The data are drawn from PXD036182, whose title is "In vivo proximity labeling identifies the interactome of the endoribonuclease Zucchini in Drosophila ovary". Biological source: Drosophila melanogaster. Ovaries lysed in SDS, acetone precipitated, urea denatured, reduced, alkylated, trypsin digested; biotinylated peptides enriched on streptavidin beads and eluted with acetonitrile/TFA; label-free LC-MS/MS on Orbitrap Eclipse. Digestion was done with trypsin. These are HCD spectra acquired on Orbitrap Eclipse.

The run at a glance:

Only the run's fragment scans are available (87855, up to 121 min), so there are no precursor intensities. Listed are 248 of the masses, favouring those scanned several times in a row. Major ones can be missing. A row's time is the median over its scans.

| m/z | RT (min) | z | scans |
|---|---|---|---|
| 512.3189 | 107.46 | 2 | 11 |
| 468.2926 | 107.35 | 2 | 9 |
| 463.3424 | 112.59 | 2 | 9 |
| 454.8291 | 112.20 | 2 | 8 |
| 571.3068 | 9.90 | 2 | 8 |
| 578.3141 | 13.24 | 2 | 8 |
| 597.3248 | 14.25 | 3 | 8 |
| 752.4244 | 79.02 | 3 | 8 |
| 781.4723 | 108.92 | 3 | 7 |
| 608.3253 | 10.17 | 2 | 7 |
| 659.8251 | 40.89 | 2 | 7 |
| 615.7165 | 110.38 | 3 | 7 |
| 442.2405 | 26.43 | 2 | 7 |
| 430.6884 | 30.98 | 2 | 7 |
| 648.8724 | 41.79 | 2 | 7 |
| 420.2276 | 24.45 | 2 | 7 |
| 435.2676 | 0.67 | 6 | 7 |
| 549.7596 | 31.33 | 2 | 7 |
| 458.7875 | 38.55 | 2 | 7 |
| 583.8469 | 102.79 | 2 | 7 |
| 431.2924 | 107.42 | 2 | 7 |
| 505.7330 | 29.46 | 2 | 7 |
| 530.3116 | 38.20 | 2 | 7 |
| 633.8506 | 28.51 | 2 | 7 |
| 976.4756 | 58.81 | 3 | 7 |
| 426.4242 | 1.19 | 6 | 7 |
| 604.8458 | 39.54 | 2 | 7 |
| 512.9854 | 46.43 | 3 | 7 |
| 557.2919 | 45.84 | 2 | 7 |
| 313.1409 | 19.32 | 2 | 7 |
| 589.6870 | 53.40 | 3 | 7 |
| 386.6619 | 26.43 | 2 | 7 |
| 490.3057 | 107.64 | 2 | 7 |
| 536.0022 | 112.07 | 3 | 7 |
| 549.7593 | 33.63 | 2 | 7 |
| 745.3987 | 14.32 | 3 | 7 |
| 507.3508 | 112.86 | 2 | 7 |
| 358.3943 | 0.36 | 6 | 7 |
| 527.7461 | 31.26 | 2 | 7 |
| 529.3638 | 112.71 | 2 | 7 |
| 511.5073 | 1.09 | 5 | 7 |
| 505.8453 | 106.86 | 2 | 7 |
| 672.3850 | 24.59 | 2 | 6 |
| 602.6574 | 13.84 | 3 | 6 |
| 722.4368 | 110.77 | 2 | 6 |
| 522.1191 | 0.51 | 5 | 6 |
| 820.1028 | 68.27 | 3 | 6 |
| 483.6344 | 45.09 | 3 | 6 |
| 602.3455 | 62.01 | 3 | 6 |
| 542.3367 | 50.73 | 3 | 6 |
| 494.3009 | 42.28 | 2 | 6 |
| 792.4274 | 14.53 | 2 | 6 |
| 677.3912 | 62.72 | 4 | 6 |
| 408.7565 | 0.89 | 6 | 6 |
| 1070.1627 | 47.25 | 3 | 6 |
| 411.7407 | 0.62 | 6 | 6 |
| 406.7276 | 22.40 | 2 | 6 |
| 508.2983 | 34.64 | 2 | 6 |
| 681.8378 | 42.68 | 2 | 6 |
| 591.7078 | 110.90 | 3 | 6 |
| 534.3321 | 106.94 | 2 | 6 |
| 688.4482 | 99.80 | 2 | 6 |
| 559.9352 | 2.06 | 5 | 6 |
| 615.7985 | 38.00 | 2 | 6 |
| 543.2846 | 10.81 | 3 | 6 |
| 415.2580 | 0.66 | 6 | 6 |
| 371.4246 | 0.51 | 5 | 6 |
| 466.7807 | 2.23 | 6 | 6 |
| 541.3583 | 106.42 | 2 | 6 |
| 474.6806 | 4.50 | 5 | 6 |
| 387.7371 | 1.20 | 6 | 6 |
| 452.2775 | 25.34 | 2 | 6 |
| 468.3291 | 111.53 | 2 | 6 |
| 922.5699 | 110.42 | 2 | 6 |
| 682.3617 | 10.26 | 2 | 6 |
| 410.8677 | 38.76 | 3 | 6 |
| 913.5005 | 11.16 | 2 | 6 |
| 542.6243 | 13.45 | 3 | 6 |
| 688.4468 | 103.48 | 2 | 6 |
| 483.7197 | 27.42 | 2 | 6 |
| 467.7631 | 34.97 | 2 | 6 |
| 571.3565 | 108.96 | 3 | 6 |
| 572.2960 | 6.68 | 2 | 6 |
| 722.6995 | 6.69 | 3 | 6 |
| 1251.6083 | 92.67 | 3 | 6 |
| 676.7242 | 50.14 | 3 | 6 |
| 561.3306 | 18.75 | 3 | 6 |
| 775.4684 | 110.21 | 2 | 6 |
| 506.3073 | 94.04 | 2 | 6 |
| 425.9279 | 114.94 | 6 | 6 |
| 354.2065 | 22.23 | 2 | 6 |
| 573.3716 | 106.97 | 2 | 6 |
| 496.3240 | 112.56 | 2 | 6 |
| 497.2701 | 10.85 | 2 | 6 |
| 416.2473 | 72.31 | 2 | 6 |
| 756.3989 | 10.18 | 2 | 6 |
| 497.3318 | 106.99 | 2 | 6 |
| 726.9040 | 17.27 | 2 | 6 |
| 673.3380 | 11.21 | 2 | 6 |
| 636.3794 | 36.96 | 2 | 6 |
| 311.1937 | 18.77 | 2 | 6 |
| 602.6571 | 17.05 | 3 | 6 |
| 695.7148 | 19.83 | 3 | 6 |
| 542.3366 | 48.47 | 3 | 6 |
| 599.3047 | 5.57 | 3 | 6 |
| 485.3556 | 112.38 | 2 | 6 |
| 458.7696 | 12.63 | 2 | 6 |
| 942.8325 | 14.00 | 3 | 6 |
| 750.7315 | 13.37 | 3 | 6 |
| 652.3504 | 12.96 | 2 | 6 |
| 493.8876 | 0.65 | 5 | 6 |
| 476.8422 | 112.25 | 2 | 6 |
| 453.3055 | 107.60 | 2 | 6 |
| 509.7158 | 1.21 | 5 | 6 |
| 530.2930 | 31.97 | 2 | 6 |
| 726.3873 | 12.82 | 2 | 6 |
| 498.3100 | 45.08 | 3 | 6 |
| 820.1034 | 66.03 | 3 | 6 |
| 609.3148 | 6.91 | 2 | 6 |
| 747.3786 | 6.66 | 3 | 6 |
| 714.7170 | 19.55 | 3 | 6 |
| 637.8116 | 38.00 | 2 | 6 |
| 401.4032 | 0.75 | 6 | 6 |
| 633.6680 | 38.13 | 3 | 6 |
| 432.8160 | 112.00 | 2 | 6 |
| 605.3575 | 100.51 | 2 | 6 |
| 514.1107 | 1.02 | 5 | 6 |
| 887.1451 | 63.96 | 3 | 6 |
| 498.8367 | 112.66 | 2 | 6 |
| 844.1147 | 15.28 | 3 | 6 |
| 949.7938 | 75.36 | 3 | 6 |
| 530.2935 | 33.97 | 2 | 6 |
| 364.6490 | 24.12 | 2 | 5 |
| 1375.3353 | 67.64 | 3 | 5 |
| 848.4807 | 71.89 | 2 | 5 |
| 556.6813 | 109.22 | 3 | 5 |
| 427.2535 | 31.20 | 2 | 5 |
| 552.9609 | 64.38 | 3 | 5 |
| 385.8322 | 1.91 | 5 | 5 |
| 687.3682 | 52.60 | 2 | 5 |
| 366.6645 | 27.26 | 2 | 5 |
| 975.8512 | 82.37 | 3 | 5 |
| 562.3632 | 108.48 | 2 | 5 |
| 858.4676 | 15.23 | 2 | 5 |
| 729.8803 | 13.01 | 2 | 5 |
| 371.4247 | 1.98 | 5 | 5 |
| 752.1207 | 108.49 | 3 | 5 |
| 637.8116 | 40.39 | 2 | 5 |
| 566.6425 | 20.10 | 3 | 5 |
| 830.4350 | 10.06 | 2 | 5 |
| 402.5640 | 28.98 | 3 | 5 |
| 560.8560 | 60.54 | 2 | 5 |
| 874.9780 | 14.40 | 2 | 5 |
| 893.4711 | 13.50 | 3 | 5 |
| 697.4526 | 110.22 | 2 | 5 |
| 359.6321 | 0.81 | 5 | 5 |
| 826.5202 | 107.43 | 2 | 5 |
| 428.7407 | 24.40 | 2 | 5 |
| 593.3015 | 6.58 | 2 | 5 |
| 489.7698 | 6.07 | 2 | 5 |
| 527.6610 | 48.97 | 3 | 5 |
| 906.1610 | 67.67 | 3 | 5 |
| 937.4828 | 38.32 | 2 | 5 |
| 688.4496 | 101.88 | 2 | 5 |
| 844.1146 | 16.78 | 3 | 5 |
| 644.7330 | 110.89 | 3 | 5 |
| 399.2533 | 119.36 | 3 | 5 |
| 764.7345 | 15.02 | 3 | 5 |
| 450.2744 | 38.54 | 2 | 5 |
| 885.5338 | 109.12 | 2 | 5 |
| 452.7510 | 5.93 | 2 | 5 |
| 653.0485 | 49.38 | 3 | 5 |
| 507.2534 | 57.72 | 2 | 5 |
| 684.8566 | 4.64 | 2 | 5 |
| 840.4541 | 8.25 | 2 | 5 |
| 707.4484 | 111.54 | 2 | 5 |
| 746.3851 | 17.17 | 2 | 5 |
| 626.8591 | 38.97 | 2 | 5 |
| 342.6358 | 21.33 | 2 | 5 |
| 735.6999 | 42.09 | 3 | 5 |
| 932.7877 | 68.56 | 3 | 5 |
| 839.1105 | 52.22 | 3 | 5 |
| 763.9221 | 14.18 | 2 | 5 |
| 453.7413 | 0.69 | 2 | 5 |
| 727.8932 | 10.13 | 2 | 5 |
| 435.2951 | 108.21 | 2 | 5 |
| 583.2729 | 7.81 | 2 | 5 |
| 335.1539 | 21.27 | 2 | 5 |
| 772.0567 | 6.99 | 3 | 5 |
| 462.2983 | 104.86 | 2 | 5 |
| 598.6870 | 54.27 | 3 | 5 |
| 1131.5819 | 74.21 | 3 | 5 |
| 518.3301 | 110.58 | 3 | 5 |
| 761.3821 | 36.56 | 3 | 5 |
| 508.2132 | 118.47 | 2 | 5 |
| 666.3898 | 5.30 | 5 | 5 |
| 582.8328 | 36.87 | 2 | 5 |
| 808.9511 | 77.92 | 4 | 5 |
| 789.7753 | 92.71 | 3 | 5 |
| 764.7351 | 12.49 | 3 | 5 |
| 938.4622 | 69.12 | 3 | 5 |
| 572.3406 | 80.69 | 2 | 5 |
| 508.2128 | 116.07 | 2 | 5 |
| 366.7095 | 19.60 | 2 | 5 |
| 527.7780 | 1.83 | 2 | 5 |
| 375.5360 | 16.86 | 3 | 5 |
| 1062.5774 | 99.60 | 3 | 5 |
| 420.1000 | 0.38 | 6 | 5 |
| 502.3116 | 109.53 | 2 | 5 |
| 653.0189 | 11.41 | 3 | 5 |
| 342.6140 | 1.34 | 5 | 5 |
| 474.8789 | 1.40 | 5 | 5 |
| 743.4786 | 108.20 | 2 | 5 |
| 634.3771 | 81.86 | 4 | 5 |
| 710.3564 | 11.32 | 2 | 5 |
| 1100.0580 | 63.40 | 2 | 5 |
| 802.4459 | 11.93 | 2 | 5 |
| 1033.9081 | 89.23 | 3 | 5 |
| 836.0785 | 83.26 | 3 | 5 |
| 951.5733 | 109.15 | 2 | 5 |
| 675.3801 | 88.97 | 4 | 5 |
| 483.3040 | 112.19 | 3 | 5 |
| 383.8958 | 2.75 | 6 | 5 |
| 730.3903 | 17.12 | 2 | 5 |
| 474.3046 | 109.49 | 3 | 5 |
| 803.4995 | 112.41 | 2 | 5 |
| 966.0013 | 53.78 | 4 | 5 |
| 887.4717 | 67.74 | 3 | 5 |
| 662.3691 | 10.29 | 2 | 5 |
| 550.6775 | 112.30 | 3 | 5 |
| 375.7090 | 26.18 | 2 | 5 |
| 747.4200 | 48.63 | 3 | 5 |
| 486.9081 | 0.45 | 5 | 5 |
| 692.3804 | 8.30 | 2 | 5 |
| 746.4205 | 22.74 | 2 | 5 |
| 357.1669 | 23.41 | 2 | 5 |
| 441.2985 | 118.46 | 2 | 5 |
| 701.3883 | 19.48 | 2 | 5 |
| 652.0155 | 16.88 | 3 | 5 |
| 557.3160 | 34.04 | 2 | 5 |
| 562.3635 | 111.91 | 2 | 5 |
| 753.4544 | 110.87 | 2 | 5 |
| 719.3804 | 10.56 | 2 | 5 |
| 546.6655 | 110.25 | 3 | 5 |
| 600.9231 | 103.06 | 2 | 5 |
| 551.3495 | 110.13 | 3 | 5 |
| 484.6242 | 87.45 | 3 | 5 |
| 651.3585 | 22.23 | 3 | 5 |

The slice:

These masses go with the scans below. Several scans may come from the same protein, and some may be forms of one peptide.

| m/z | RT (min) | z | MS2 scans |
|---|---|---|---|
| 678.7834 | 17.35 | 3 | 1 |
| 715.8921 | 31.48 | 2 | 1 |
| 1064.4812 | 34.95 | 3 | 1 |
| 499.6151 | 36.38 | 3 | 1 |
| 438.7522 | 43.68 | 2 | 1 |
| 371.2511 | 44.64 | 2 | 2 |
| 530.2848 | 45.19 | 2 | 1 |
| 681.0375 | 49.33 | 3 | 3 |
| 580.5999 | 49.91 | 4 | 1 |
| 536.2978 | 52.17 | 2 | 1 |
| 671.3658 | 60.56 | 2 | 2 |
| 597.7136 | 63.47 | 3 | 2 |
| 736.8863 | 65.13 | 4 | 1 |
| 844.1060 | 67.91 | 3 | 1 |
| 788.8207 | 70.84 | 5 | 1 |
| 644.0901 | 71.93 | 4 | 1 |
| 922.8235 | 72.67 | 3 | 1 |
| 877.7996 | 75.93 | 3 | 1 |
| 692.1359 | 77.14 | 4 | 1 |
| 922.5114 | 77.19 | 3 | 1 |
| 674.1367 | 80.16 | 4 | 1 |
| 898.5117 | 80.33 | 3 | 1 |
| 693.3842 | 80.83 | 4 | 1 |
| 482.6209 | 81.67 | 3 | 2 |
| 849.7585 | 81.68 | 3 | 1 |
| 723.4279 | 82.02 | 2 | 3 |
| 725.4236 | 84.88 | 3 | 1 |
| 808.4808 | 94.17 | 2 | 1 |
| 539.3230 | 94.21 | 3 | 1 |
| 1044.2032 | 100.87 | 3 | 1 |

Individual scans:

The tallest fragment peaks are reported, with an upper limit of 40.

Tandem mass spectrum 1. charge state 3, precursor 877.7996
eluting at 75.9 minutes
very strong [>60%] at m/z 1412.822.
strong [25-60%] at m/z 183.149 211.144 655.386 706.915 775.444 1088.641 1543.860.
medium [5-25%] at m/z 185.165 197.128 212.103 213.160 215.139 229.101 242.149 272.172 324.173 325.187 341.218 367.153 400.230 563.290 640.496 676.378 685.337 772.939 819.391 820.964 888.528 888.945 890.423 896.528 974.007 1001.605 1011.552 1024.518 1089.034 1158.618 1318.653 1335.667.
Assigned peaks: 185.165 -> a2+, 213.160 -> b2+, 242.149 -> internal-GAI, 272.172 -> y2+, 341.218 -> b3+, 655.386 -> y6+, 888.945 -> y17++, 896.528 -> y9+, 974.007 -> y19++, 1011.552 -> y10+, 1024.518 -> y20++, 1089.034 -> y21++, 1158.618 -> y11+, 1318.653 -> y12+
Potential peptides:
1. VIQLETAVGAAMKC[Carbamidomethyl]FDGAIGINVPR via the M+1 peak, probability 99%

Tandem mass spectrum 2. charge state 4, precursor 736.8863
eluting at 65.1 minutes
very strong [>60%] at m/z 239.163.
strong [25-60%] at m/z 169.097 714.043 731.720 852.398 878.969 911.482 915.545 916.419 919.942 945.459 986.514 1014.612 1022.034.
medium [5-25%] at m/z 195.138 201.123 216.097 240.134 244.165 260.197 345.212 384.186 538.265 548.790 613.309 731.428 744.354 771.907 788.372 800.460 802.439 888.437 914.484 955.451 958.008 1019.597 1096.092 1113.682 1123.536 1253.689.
Assigned peaks: 216.097 -> b2+, 244.165 -> y2+, 345.212 -> y3+, 613.309 -> b10++, 744.354 -> b12++, 852.398 -> b14++, 915.545 -> y8+, 916.419 -> b15++, 1014.612 -> y9+, 1113.682 -> y10+, 1123.536 -> b19++
Potential peptides:
1. SQRKGFC[Carbamidomethyl]FITFDSEQVVTDLLKTPK, probability 90%

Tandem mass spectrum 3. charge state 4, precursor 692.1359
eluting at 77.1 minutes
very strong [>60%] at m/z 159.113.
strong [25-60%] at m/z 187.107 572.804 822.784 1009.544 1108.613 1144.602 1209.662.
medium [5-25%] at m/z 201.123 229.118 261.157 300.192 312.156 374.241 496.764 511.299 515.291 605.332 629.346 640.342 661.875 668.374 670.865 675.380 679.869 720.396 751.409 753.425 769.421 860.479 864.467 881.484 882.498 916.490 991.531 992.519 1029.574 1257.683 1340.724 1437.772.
Assigned peaks: 159.113 -> a2+, 187.107 -> b2+, 201.123 -> internal-TV, 229.118 -> internal-DL, 261.157 -> y2+, 300.192 -> b3+, 374.241 -> y3+, 496.764 -> y8-NH3++, 511.299 -> y4+, 605.332 -> y10++, 640.342 -> y5+, 661.875 -> y11++, 668.374 -> internal-PVRSDL, 753.425 -> y6+, 822.784 -> y21+++, 860.479 -> y22+++, 864.467 -> y7-NH3+, 881.484 -> y7+, 991.531 -> y8-H2O+, 992.519 -> y8-NH3+, 1009.544 -> y8+, 1108.613 -> y9+, 1209.662 -> y10+, 1437.772 -> y12+
Potential peptides:
1. SVIPVRSDLTFLDLTVQQIEHLNK, probability 99%

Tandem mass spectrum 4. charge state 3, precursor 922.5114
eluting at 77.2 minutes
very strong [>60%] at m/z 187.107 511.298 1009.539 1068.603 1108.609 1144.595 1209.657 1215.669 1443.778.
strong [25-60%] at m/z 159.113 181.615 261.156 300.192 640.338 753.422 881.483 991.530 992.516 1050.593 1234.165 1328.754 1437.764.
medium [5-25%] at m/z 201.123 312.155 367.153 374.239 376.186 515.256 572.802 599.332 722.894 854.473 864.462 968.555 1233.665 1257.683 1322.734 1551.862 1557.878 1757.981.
Same neutral mass as scan 3, at another charge and at about the same time. Shared peaks include scan 3's y4+, y5+, y6+, y7+, y8+, y9+, y10+ and y12+.
Assigned peaks: 159.113 -> a2+, 187.107 -> b2+, 201.123 -> internal-TV, 261.156 -> y2+, 300.192 -> b3+, 374.239 -> y3+, 376.186 -> internal-FLD, 511.298 -> y4+, 599.332 -> b11-H2O++, 640.338 -> y5+, 753.422 -> y6+, 854.473 -> b8+, 864.462 -> y7-NH3+, 881.483 -> y7+, 991.530 -> y8-H2O+, 992.516 -> y8-NH3+, 1009.539 -> y8+, 1050.593 -> b10-H2O+, 1068.603 -> b10+, 1108.609 -> y9+, 1209.657 -> y10+, 1215.669 -> b11+, 1233.665 -> y21++, 1234.165 -> y21++ M+1, 1322.734 -> y11+, 1328.754 -> b12+, 1437.764 -> y12+, 1443.778 -> b13+
Potential peptides:
1. SVIPVRSDLTFLDLTVQQIEHLNK, probability 99%

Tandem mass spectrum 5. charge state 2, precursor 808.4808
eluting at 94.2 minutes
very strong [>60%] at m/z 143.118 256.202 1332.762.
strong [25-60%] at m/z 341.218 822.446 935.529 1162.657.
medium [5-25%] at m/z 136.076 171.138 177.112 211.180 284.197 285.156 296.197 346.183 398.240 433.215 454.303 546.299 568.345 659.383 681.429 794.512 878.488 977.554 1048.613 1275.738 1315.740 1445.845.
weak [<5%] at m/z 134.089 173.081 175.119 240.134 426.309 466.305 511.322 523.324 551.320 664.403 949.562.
Assigned peaks: 136.076 -> Imm-Y, 143.118 -> a1+, 175.119 -> y1+, 256.202 -> a2+, 284.197 -> b2+, 285.156 -> internal-GLN, 341.218 -> b3+, 346.183 -> y3+, 398.240 -> internal-LGLN, 426.309 -> a4+, 433.215 -> y4+, 454.303 -> b4+, 546.299 -> y5+, 551.320 -> b5-NH3+, 568.345 -> b5+, 659.383 -> y6+, 664.403 -> b6-NH3+, 681.429 -> b6+, 794.512 -> b7+, 822.446 -> y7+, 935.529 -> y8+, 1048.613 -> y9+, 1162.657 -> y10+, 1275.738 -> y11+, 1315.740 -> y12-NH3+, 1332.762 -> y12+, 1445.845 -> y13+
Potential peptides:
1. [Carbamidomethyl]-LLGLNLLYLLSGNR, probability 80%
2. something else, probability 20%

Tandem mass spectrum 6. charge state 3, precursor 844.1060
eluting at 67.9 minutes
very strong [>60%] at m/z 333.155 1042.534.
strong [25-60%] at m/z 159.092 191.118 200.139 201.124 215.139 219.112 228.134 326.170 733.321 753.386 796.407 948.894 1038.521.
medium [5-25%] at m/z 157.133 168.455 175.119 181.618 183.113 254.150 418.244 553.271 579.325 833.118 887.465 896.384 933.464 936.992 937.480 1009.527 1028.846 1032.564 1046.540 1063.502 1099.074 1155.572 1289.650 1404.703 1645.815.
Assigned peaks: 175.119 -> y1+, 183.113 -> internal-TV-H2O, 191.118 -> a2+, 200.139 -> internal-NI-CO, 201.124 -> internal-TV, 215.139 -> internal-LT, 219.112 -> b2+, 228.134 -> internal-NI, 326.170 -> internal-IPD, 333.155 -> b3+, 579.325 -> y5+, 753.386 -> b7-H2O+, 937.480 -> y9+, 1038.521 -> y10+, 1042.534 -> y19++, 1099.074 -> y20++, 1645.815 -> y15+
Potential peptides:
1. FANIPDIIELDHLTVSGDVTFGR via the M+1 peak, probability 90%

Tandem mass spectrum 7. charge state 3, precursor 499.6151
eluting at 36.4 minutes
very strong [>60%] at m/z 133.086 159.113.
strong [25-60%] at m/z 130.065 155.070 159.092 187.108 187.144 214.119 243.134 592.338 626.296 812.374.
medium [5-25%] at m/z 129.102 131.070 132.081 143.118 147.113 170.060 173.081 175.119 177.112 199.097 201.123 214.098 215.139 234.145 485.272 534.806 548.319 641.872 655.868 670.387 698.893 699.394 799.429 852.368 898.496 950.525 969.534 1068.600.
Assigned peaks: 129.102 -> y1-H2O+, 147.113 -> y1+, 159.113 -> a2+, 187.108 -> b2+, 215.139 -> y4-NH3++, 234.145 -> y2+, 485.272 -> y9++, 534.806 -> y10++, 655.868 -> y12++, 670.387 -> y6+, 799.429 -> y7+, 898.496 -> y8+, 969.534 -> y9+, 1068.600 -> y10+
Potential peptides:
1. SVLEVAVEHSVLSK, probability 99%

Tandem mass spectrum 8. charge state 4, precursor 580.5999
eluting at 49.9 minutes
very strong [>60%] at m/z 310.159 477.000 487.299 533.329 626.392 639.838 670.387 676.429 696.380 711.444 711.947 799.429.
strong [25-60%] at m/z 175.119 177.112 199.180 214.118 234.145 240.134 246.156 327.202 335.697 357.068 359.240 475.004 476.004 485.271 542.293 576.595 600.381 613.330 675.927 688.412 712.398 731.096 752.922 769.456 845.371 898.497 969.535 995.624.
Relative to scan 7, this peptide measures about 822.55 Da heavier. Recurring here: that scan's y2+, y6+, y7+, y8+, y9+ and y9++.
Assigned peaks: 177.112 -> b3-NH3++, 234.145 -> y2+, 240.134 -> b2-NH3+, 335.697 -> y6++, 485.271 -> y9++, 533.329 -> y5+, 626.392 -> b11++, 670.387 -> y6+, 675.927 -> b12++, 676.429 -> b12++ M+1, 688.412 -> y19+++, 711.444 -> b13++, 711.947 -> b13++ M+1, 731.096 -> y20+++, 799.429 -> y7+, 898.497 -> y8+, 969.535 -> y9+
Potential peptides:
1. KQLILARSVLEVAVEHSVLSK, probability 90%

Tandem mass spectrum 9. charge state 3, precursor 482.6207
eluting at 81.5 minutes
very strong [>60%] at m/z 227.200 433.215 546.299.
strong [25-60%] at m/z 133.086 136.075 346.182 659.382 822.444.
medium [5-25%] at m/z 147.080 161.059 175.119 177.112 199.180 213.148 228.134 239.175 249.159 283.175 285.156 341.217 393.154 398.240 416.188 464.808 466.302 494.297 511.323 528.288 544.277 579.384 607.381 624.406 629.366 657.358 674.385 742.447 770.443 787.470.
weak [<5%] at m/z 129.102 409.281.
Assigned peaks: 136.075 -> Imm-Y, 175.119 -> y1+, 228.134 -> internal-LN, 285.156 -> internal-GLN, 341.217 -> internal-LNL, 346.182 -> y3+, 398.240 -> b4+, 416.188 -> y4-NH3+, 433.215 -> y4+, 494.297 -> b5-NH3+, 511.323 -> b5+, 528.288 -> y5-H2O+, 546.299 -> y5+, 607.381 -> b6-NH3+, 624.406 -> b6+, 629.366 -> y11-H2O++, 659.382 -> y6+, 770.443 -> b7-NH3+, 787.470 -> b7+, 822.444 -> y7+
Potential peptides:
1. LGLNLLYLLSGNR, probability 99%

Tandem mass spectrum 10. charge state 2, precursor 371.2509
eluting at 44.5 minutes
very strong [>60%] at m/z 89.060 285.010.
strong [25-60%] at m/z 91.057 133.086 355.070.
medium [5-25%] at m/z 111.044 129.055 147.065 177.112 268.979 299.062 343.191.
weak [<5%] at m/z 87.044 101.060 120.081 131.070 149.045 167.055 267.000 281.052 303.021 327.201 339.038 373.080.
Assigned peaks: no ion series assigned
Potential peptides: none found

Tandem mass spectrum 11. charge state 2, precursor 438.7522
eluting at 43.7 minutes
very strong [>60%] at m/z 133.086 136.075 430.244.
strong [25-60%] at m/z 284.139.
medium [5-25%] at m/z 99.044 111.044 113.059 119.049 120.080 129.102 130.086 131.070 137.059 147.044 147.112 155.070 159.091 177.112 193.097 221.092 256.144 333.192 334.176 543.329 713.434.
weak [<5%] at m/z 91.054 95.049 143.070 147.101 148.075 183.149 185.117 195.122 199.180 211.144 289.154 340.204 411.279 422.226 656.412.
Assigned peaks: 129.102 -> y1-H2O+, 130.086 -> y1-NH3+, 136.075 -> Imm-Y, 147.112 -> y1+, 159.091 -> Imm-W, 183.149 -> internal-LP-CO, 193.097 -> a2+, 211.144 -> internal-LP, 221.092 -> b2+, 256.144 -> internal-PW-CO, 284.139 -> internal-PW, 333.192 -> y2+, 334.176 -> b3+, 430.244 -> y3+, 543.329 -> y4+, 656.412 -> y5+, 713.434 -> y6+
Potential peptides:
1. YGILPWK, probability 99%

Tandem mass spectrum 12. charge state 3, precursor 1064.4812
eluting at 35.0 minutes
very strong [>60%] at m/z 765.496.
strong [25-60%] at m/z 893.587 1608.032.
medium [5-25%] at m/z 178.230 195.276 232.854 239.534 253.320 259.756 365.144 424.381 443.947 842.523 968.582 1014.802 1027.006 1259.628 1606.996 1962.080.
Assigned peaks: no ion series assigned
Potential peptides: unknown

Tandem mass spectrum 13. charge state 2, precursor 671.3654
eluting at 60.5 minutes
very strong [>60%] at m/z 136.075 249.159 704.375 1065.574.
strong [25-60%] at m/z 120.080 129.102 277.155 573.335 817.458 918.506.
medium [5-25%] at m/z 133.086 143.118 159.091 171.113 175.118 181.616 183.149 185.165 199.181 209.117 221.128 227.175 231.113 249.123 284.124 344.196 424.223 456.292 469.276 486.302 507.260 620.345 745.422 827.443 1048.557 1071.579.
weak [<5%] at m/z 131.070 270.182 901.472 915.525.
Assigned peaks: 120.080 -> Imm-F, 136.075 -> Imm-Y, 175.118 -> y1+, 221.128 -> internal-FT-CO, 231.113 -> internal-FT-H2O, 249.123 -> internal-FT, 249.159 -> a2+, 277.155 -> b2+, 424.223 -> b3+, 469.276 -> y4-NH3+, 486.302 -> y4+, 507.260 -> b4-H2O+, 573.335 -> y5+, 620.345 -> b5-H2O+, 704.375 -> y6+, 817.458 -> y7+, 901.472 -> y8-NH3+, 918.506 -> y8+, 1048.557 -> b9-H2O+, 1065.574 -> y9+
Potential peptides:
1. YIFTIMSPLTR, probability 99%

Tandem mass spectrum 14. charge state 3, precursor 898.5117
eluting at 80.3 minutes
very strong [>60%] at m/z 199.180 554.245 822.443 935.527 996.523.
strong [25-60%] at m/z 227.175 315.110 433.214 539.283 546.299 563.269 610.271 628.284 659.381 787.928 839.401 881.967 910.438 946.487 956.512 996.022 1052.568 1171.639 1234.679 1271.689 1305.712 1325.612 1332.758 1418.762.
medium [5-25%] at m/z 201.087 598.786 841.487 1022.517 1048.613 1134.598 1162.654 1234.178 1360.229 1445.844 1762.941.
Relative to scan 9, the neutral mass is about 1247.67 Da heavier. Recurring here: that scan's y4+, y5+, y6+ and y7+.
Assigned peaks: 199.180 -> a2+, 227.175 -> b2+, 433.214 -> y4+, 546.299 -> y5+, 659.381 -> y6+, 822.443 -> y7+, 935.527 -> y8+, 1048.613 -> y9+, 1162.654 -> y10+, 1234.178 -> y22++, 1234.679 -> y22++ M+1, 1332.758 -> y12+, 1445.844 -> y13+
Potential peptides:
1. IIGESESKYKLLGLNLLYLLSGNR, probability 90%

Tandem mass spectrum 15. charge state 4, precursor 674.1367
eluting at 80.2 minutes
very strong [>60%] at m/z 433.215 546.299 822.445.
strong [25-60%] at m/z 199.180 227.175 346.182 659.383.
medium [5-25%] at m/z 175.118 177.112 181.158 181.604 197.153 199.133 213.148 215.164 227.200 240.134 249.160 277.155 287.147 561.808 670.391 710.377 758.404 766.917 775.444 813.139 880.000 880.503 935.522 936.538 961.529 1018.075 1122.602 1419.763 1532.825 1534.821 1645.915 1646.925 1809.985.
The same neutral mass as scan 14, at another charge and at about the same time. Shared peaks include scan 14's b2+, y4+, y5+, y6+, y7+ and y8+.
Assigned peaks: 175.118 -> y1+, 199.180 -> a2+, 227.175 -> b2+, 249.160 -> internal-LY-CO, 277.155 -> internal-LY, 346.182 -> y3+, 433.215 -> y4+, 546.299 -> y5+, 659.383 -> y6+, 822.445 -> y7+, 880.000 -> b16++, 880.503 -> b16++ M+1, 935.522 -> y8+, 936.538 -> b17++, 1018.075 -> b18++, 1645.915 -> b15+, 1646.925 -> b15+ M+1
Potential peptides:
1. IIGESESKYKLLGLNLLYLLSGNR, probability 90%

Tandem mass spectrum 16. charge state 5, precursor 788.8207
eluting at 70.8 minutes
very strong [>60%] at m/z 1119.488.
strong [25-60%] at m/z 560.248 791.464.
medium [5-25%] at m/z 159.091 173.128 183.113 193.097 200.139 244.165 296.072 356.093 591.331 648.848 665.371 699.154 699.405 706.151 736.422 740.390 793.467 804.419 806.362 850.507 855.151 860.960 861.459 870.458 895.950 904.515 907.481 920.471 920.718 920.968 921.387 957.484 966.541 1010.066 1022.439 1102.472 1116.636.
Assigned peaks: 560.248 -> y11++, 665.371 -> b6+, 740.390 -> b13++, 793.467 -> b7+, 804.419 -> b14++, 806.362 -> y8+, 860.960 -> b15++, 861.459 -> b15++ M+1, 921.387 -> y9+, 1010.066 -> b18++, 1022.439 -> y10+, 1102.472 -> y11-NH3+, 1119.488 -> y11+
Potential peptides:
1. RPPNTVKC[Carbamidomethyl]GQLLDQLKVALVKMAFLPTDGNDAQSSK, probability 90%

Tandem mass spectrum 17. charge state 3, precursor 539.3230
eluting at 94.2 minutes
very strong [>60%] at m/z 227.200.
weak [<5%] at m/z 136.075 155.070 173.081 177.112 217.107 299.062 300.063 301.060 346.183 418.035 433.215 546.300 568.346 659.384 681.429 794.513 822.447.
Against scan 9, the neutral mass is about 170.11 Da heavier. Recurring here: that scan's y3+, y4+, y5+, y6+ and y7+. Shifted by that mass: that scan's b4+ to 568.346 (b5+ here), b5+ to 681.429 (b6+ here), b6+ to 794.513 (b7+ here).
Assigned peaks: 136.075 -> Imm-Y, 346.183 -> y3+, 433.215 -> y4+, 546.300 -> y5+, 568.346 -> b5+, 659.384 -> y6+, 681.429 -> b6+, 794.513 -> b7+, 822.447 -> y7+
Potential peptides:
1. [Carbamidomethyl]-LLGLNLLYLLSGNR, probability 70%
2. something else, probability 30%

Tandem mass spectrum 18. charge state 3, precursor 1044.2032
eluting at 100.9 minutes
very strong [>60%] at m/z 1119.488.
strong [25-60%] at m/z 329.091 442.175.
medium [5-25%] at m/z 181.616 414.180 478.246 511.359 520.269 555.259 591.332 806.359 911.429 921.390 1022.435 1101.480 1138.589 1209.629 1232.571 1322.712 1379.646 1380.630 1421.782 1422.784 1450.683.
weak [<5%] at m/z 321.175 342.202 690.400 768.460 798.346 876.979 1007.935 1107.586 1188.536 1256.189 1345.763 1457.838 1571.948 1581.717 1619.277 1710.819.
Relative to scan 16, this peptide measures about 809.48 Da lighter. Recurring here: that scan's y8+, y9+, y10+ and y11+.
Assigned peaks: 321.175 -> y3+, 329.091 -> b3+, 342.202 -> internal-LLD, 414.180 -> a4+, 442.175 -> b4+, 478.246 -> internal-KMAF, 520.269 -> y5+, 555.259 -> b5+, 798.346 -> b7+, 806.359 -> y8+, 911.429 -> b8+, 921.390 -> y9+, 1022.435 -> y10+, 1101.480 -> y11-H2O+, 1119.488 -> y11+, 1138.589 -> b10+, 1209.629 -> b11+, 1232.571 -> y12+, 1322.712 -> b12+, 1379.646 -> y13+, 1421.782 -> b13+, 1422.784 -> b13+ M+1, 1450.683 -> y14+, 1581.717 -> y15+
Potential peptides:
1. C[Carbamidomethyl]GQ[Ammonia-loss]LLDQLKVALVKMAFLPTDGNDAQSSK, probability 75%
2. something else, probability 25%

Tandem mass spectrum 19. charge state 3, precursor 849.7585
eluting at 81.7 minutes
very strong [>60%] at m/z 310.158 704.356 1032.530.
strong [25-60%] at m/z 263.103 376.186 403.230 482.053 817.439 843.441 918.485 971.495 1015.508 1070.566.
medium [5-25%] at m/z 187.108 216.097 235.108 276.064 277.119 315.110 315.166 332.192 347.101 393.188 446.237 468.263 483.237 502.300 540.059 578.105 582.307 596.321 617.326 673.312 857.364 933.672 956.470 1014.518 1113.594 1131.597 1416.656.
Assigned peaks: 187.108 -> y2-NH3+, 216.097 -> internal-NT, 235.108 -> a2+, 263.103 -> b2+, 276.064 -> internal-C[Carbamidomethyl]D, 315.166 -> y3-NH3+, 332.192 -> y3+, 347.101 -> internal-C[Carbamidomethyl]DA, 376.186 -> b3+, 403.230 -> y4+, 468.263 -> internal-LK[Biotin], 483.237 -> internal-K[Biotin]Q, 502.300 -> y5+, 582.307 -> internal-K[Biotin]QV, 596.321 -> internal-LK[Biotin]Q, 617.326 -> y6+, 673.312 -> b9++, 704.356 -> y7+, 817.439 -> y8+, 843.441 -> b5+, 918.485 -> y9+, 971.495 -> b6+, 1014.518 -> y10-H2O+, 1015.508 -> y10-NH3+, 1032.530 -> y10+, 1070.566 -> b7+, 1113.594 -> y11-H2O+, 1131.597 -> y11+, 1416.656 -> b10+
Potential peptides:
1. DFILK[Biotin]QVC[Carbamidomethyl]DAVNTISDVAQGK, probability 85%
2. something else, probability 15%

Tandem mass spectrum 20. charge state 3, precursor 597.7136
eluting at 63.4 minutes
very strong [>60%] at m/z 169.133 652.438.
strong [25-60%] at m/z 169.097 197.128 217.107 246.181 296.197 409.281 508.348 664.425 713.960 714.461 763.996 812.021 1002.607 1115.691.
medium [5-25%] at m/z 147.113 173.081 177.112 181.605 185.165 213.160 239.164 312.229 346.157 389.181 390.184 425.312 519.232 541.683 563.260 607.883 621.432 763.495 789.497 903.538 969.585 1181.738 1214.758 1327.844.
Assigned peaks: no ion series assigned
Potential peptides: unassigned

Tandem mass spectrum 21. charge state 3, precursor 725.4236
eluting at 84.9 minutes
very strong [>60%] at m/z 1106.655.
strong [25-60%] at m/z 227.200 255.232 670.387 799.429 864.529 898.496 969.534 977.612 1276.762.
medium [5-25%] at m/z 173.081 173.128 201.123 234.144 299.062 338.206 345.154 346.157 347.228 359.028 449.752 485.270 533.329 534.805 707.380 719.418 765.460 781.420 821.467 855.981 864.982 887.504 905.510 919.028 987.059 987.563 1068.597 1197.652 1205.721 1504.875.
Against scan 8, the neutral mass is about 145.12 Da lighter. The peaks in common include that scan's y2+, y5+, y6+, y7+, y8+, y9+ and y9++.
Assigned peaks: 173.128 -> internal-LS-CO, 201.123 -> internal-LS, 234.144 -> y2+, 338.206 -> b3+, 347.228 -> y3+, 449.752 -> y8++, 485.270 -> y9++, 533.329 -> y5+, 534.805 -> y10++, 670.387 -> y6+, 719.418 -> precursor-H2O+++, 765.460 -> b7+, 781.420 -> y7-H2O+, 799.429 -> y7+, 821.467 -> b15++, 855.981 -> b16-H2O++, 864.529 -> b8+, 864.982 -> b16++, 898.496 -> y8+, 905.510 -> b17-H2O++, 919.028 -> y17++, 969.534 -> y9+, 977.612 -> b9+, 1068.597 -> y10+, 1106.655 -> b10+, 1197.652 -> y11+, 1205.721 -> b11+, 1276.762 -> b12+, 1504.875 -> b14+
Potential peptides:
1. [Gln->pyro-Glu]-QLILARSVLEVAVEHSVLSK, probability 99%

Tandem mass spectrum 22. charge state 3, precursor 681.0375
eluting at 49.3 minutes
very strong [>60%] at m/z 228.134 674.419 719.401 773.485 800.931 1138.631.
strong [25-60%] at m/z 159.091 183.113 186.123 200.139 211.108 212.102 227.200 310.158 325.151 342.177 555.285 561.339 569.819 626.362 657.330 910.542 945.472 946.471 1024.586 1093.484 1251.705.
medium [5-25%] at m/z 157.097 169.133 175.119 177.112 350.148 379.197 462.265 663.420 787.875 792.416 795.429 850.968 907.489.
Assigned peaks: 159.091 -> Imm-W, 175.119 -> y1+, 200.139 -> a2+, 211.108 -> b2-NH3+, 228.134 -> b2+, 325.151 -> b3-NH3+, 342.177 -> b3+, 350.148 -> internal-YW, 462.265 -> y4+, 561.339 -> y5+, 569.819 -> y10++, 626.362 -> y11++, 674.419 -> y6+, 719.401 -> y12++, 773.485 -> y7+, 792.416 -> y13-NH3++, 800.931 -> y13++, 907.489 -> y15++, 910.542 -> y8+, 1024.586 -> y9+, 1138.631 -> y10+, 1251.705 -> y11+
Potential peptides:
1. LNNVYWLNNHVIVSLSR, probability 99%

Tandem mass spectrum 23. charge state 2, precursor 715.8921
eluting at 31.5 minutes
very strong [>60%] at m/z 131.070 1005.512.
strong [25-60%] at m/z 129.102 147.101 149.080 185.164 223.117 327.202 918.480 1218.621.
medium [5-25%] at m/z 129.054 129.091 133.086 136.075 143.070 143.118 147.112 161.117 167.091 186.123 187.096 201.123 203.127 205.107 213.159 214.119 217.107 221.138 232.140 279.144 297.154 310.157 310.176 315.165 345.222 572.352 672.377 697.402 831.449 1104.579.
Assigned peaks: 185.164 -> a2+, 186.123 -> internal-VN-CO, 213.159 -> b2+, 214.119 -> internal-VN, 232.140 -> y2+, 310.176 -> b3-NH3+, 327.202 -> b3+, 345.222 -> y3+, 572.352 -> y5+, 831.449 -> y7+, 918.480 -> y8+, 1005.512 -> y9+, 1104.579 -> y10+, 1218.621 -> y11+
Potential peptides:
1. IVNVSSC[Carbamidomethyl]VNLIGR, probability 99%

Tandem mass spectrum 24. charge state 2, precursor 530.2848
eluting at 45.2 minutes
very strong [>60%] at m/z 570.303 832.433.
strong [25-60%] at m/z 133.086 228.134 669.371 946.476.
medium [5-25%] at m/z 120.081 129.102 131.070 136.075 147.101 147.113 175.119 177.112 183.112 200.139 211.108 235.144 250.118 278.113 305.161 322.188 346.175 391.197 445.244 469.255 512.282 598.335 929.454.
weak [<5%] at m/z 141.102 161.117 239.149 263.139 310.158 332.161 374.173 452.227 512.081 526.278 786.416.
Assigned peaks: 120.081 -> Imm-F, 136.075 -> Imm-Y, 175.119 -> y1+, 200.139 -> a2+, 211.108 -> b2-NH3+, 228.134 -> b2+, 235.144 -> internal-YV-CO, 250.118 -> internal-NY-CO, 263.139 -> internal-YV, 278.113 -> internal-NY, 305.161 -> y2-NH3+, 322.188 -> y2+, 374.173 -> b3-NH3+, 391.197 -> b3+, 452.227 -> y3-NH3+, 469.255 -> y3+, 570.303 -> y4+, 669.371 -> y5+, 832.433 -> y6+, 929.454 -> y7-NH3+, 946.476 -> y7+
Potential peptides:
1. INYVTFFR, probability 99%

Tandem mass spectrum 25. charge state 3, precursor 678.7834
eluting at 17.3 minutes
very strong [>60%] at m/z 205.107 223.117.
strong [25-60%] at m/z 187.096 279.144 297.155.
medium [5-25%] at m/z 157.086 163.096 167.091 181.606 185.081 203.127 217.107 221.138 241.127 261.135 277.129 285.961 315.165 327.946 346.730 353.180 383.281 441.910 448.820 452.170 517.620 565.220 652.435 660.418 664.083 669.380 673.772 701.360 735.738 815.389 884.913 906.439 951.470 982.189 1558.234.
Assigned peaks: no ion series assigned
Potential peptides: unknown

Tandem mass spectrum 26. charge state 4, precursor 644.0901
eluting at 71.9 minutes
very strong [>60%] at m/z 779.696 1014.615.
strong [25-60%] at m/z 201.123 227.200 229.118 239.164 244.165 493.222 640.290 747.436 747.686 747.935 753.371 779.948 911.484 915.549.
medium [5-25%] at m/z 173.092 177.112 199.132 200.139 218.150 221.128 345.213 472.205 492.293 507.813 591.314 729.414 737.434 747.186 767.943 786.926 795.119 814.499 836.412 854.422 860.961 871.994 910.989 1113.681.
Relative to scan 2, the neutral mass is about 371.18 Da lighter. Shared peaks include that scan's y2+, y3+, y8+, y9+ and y10+.
Assigned peaks: 244.165 -> y2+, 345.213 -> y3+, 493.222 -> b4+, 507.813 -> y9++, 640.290 -> b5+, 729.414 -> y13++, 753.371 -> b6+, 786.926 -> y14++, 814.499 -> y7+, 836.412 -> b7-H2O+, 854.422 -> b7+, 910.989 -> y16++, 911.484 -> y16++ M+1, 915.549 -> y8+, 1014.615 -> y9+, 1113.681 -> y10+
Potential peptides:
1. KGFC[Carbamidomethyl]FITFDSEQVVTDLLKTPK, probability 99%

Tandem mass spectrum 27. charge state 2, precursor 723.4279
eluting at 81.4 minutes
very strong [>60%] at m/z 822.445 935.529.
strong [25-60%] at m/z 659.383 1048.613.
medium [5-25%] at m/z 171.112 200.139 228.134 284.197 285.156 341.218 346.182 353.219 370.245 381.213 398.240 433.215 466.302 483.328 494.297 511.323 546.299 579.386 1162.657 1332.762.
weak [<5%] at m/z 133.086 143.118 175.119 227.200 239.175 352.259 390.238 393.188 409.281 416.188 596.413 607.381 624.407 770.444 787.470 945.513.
Same neutral mass as scan 9, at another charge and at about the same time. Recurring here: that scan's b6+, b7+, y1+, y3+, y4+, y5+, y6+ and y7+.
Assigned peaks: 143.118 -> a2+, 171.112 -> b2+, 175.119 -> y1+, 200.139 -> internal-LN-CO, 228.134 -> internal-LN, 284.197 -> b3+, 285.156 -> internal-GLN, 341.218 -> internal-LNL, 346.182 -> y3+, 370.245 -> a4+, 381.213 -> b4-NH3+, 390.238 -> internal-LLY, 398.240 -> b4+, 416.188 -> y4-NH3+, 433.215 -> y4+, 483.328 -> a5+, 494.297 -> b5-NH3+, 511.323 -> b5+, 546.299 -> y5+, 596.413 -> a6+, 607.381 -> b6-NH3+, 624.407 -> b6+, 659.383 -> y6+, 770.444 -> b7-NH3+, 787.470 -> b7+, 822.445 -> y7+, 935.529 -> y8+, 1048.613 -> y9+, 1162.657 -> y10+, 1332.762 -> y12+
Potential peptides:
1. LGLNLLYLLSGNR, probability 99%

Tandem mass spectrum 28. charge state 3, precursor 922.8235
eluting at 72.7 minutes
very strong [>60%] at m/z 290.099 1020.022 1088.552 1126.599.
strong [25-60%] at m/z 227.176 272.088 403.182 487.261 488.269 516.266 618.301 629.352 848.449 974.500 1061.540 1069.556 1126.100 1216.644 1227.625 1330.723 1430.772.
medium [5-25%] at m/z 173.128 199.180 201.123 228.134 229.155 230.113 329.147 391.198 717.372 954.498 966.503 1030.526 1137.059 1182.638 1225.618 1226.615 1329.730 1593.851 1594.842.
Assigned peaks: 173.128 -> internal-SL-CO, 199.180 -> internal-LL-CO, 201.123 -> internal-SL, 227.176 -> internal-LL, 228.134 -> internal-NL, 272.088 -> b3-H2O+, 290.099 -> b3+, 391.198 -> internal-NLY, 403.182 -> b4+, 487.261 -> y4+, 488.269 -> a5+, 516.266 -> b5+, 618.301 -> y5+, 629.352 -> b6+, 717.372 -> y6+, 954.498 -> y17++, 974.500 -> y9+, 1020.022 -> y18++, 1069.556 -> y19++, 1088.552 -> y10+, 1126.100 -> y20++, 1126.599 -> y20++ M+1, 1182.638 -> y21++, 1216.644 -> y11+, 1329.730 -> y12+, 1330.723 -> y12+ M+1, 1430.772 -> y13+, 1593.851 -> y14+, 1594.842 -> y14+ M+1
Potential peptides:
1. SSDLLLVMSNLYTLKNGSLVMSPQR, probability 99%

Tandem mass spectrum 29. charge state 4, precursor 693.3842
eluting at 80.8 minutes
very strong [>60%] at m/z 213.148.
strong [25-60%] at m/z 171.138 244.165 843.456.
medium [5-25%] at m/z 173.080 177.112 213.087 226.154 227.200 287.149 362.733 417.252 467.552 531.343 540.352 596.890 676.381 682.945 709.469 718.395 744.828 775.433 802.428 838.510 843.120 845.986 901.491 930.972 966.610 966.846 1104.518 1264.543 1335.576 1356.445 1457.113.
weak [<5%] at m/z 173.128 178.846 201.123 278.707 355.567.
Assigned peaks: 226.154 -> y2-H2O+, 244.165 -> y2+, 531.343 -> b10-H2O++, 540.352 -> b10++, 596.890 -> b11++, 709.469 -> b7+, 802.428 -> y7+, 838.510 -> b8+, 843.120 -> b23+++, 843.456 -> b23+++ M+1, 901.491 -> y8+, 966.610 -> b9+
Potential peptides:
1. GIGLRIVEKLLAC[Carbamidomethyl]DMTVVMGVRDPK, probability 90%

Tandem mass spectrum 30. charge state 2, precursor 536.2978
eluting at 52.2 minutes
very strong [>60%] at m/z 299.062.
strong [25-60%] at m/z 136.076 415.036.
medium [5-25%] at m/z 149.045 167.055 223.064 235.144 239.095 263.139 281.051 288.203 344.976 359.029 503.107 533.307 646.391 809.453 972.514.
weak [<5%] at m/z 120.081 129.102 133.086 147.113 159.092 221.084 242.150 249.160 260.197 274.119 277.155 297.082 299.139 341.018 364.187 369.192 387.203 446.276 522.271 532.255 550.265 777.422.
Assigned peaks: 129.102 -> y1-H2O+, 136.076 -> Imm-Y, 147.113 -> y1+, 159.092 -> Imm-W, 235.144 -> a2+, 260.197 -> y2+, 263.139 -> b2+, 364.187 -> internal-YLS, 369.192 -> internal-LSW-H2O, 387.203 -> internal-LSW, 446.276 -> y3+, 533.307 -> y4+, 550.265 -> internal-YLSW, 646.391 -> y5+, 809.453 -> y6+, 972.514 -> y7+
Potential peptides:
1. VYYLSWLK, probability 99%

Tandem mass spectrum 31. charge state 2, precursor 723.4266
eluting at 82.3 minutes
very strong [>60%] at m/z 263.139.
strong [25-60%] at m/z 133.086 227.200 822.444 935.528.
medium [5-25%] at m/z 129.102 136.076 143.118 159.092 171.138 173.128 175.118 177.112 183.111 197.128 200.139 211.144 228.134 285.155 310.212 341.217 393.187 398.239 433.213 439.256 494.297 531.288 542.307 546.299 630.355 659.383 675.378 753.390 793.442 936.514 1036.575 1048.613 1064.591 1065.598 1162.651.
Same neutral mass as scan 9, in a different charge state. Shared peaks include that scan's b4+, y1+, y4+, y5+, y6+ and y7+.
Assigned peaks: 136.076 -> Imm-Y, 143.118 -> a2+, 175.118 -> y1+, 285.155 -> internal-GLN, 341.217 -> internal-LNL, 398.239 -> b4+, 433.213 -> y4+, 494.297 -> b5-NH3+, 546.299 -> y5+, 659.383 -> y6+, 822.444 -> y7+, 935.528 -> y8+, 1048.613 -> y9+, 1162.651 -> y10+
Potential peptides:
1. LGLNLLYLLSGNR, probability 99%

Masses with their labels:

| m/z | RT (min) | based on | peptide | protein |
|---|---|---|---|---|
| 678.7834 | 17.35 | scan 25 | no label | - |
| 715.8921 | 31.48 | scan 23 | IVNVSSC[Carbamidomethyl]VNLIGR | Ppdh |
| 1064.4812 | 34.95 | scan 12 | no label | - |
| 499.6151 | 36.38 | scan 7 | SVLEVAVEHSVLSK | Rpn12 |
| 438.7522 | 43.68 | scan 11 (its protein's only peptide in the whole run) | YGILPWK | Ggt-1 (rests on one peptide) |
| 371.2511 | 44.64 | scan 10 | no label | - |
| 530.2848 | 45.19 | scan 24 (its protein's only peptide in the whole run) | INYVTFFR | Uqcc1 (rests on one peptide) |
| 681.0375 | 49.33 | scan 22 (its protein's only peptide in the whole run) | LNNVYWLNNHVIVSLSR | rig (rests on one peptide) |
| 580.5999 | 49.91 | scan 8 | KQLILARSVLEVAVEHSVLSK | Rpn12 |
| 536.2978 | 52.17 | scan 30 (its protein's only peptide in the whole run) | VYYLSWLK | msn (rests on one peptide) |
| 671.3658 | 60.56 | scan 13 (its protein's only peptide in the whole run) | YIFTIMSPLTR | Top2 (rests on one peptide) |
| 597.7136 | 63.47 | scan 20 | no label | - |
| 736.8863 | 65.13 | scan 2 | SQRKGFC[Carbamidomethyl]FITFDSEQVVTDLLKTPK | sqd |
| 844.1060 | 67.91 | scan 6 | FANIPDIIELDHLTVSGDVTFGR via the M+1 peak | Ugp |
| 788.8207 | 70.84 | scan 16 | RPPNTVKC[Carbamidomethyl]GQLLDQLKVALVKMAFLPTDGNDAQSSK | Rpn12 |
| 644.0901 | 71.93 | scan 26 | KGFC[Carbamidomethyl]FITFDSEQVVTDLLKTPK | sqd |
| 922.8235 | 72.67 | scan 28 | SSDLLLVMSNLYTLKNGSLVMSPQR | Ugp |
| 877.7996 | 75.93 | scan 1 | VIQLETAVGAAMKC[Carbamidomethyl]FDGAIGINVPR via the M+1 peak | Ugp |
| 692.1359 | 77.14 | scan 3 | SVIPVRSDLTFLDLTVQQIEHLNK | Ugp |
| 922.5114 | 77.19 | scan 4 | SVIPVRSDLTFLDLTVQQIEHLNK | Ugp |
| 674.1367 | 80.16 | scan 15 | IIGESESKYKLLGLNLLYLLSGNR | Rpn12 |
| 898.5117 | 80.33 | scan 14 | IIGESESKYKLLGLNLLYLLSGNR | Rpn12 |
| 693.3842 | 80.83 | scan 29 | GIGLRIVEKLLAC[Carbamidomethyl]DMTVVMGVRDPK | Ppdh |
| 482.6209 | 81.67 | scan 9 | LGLNLLYLLSGNR | Rpn12 |
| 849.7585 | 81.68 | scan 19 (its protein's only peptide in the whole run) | DFILK[Biotin]QVC[Carbamidomethyl]DAVNTISDVAQGK | alpha-Cat (rests on one peptide) |
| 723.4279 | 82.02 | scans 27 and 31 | LGLNLLYLLSGNR | Rpn12 |
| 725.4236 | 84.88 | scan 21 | [Gln->pyro-Glu]-QLILARSVLEVAVEHSVLSK | Rpn12 |
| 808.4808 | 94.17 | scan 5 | [Carbamidomethyl]-LLGLNLLYLLSGNR (uncertain) | Rpn12, if the peptide is right |
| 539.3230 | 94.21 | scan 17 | [Carbamidomethyl]-LLGLNLLYLLSGNR (uncertain) | Rpn12, if the peptide is right |
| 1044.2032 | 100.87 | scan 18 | C[Carbamidomethyl]GQ[Ammonia-loss]LLDQLKVALVKMAFLPTDGNDAQSSK (uncertain) | Rpn12, if the peptide is right |

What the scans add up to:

- Scans 1, 3, 4, 6 and 28: 4 peptides of UTP--glucose-1-phosphate uridylyltransferase (Ugp, Q9VSW1). These scans cover residues 139-162, 376-400, 409-433 and 458-480 of its 520 residues.
- Scans 2 and 26: 2 peptides of RNA-binding protein squid (sqd, Q08473). These scans cover residues 174-198 of its 344 residues.
- Scans 7, 8, 9, 14, 15, 16, 21, 27 and 31: 6 peptides of 26S proteasome non-ATPase regulatory subunit 8 (Rpn12, Q9V436). These scans cover residues 18-74 and 96-119 of its 264 residues. Scans 5, 17 and 18 may belong here too.
- Scans 23 and 29: 2 peptides of Carbonyl reductase, isoform A (Ppdh, Q7K0F7). These scans cover residues 78-102 and 203-215 of its 355 residues.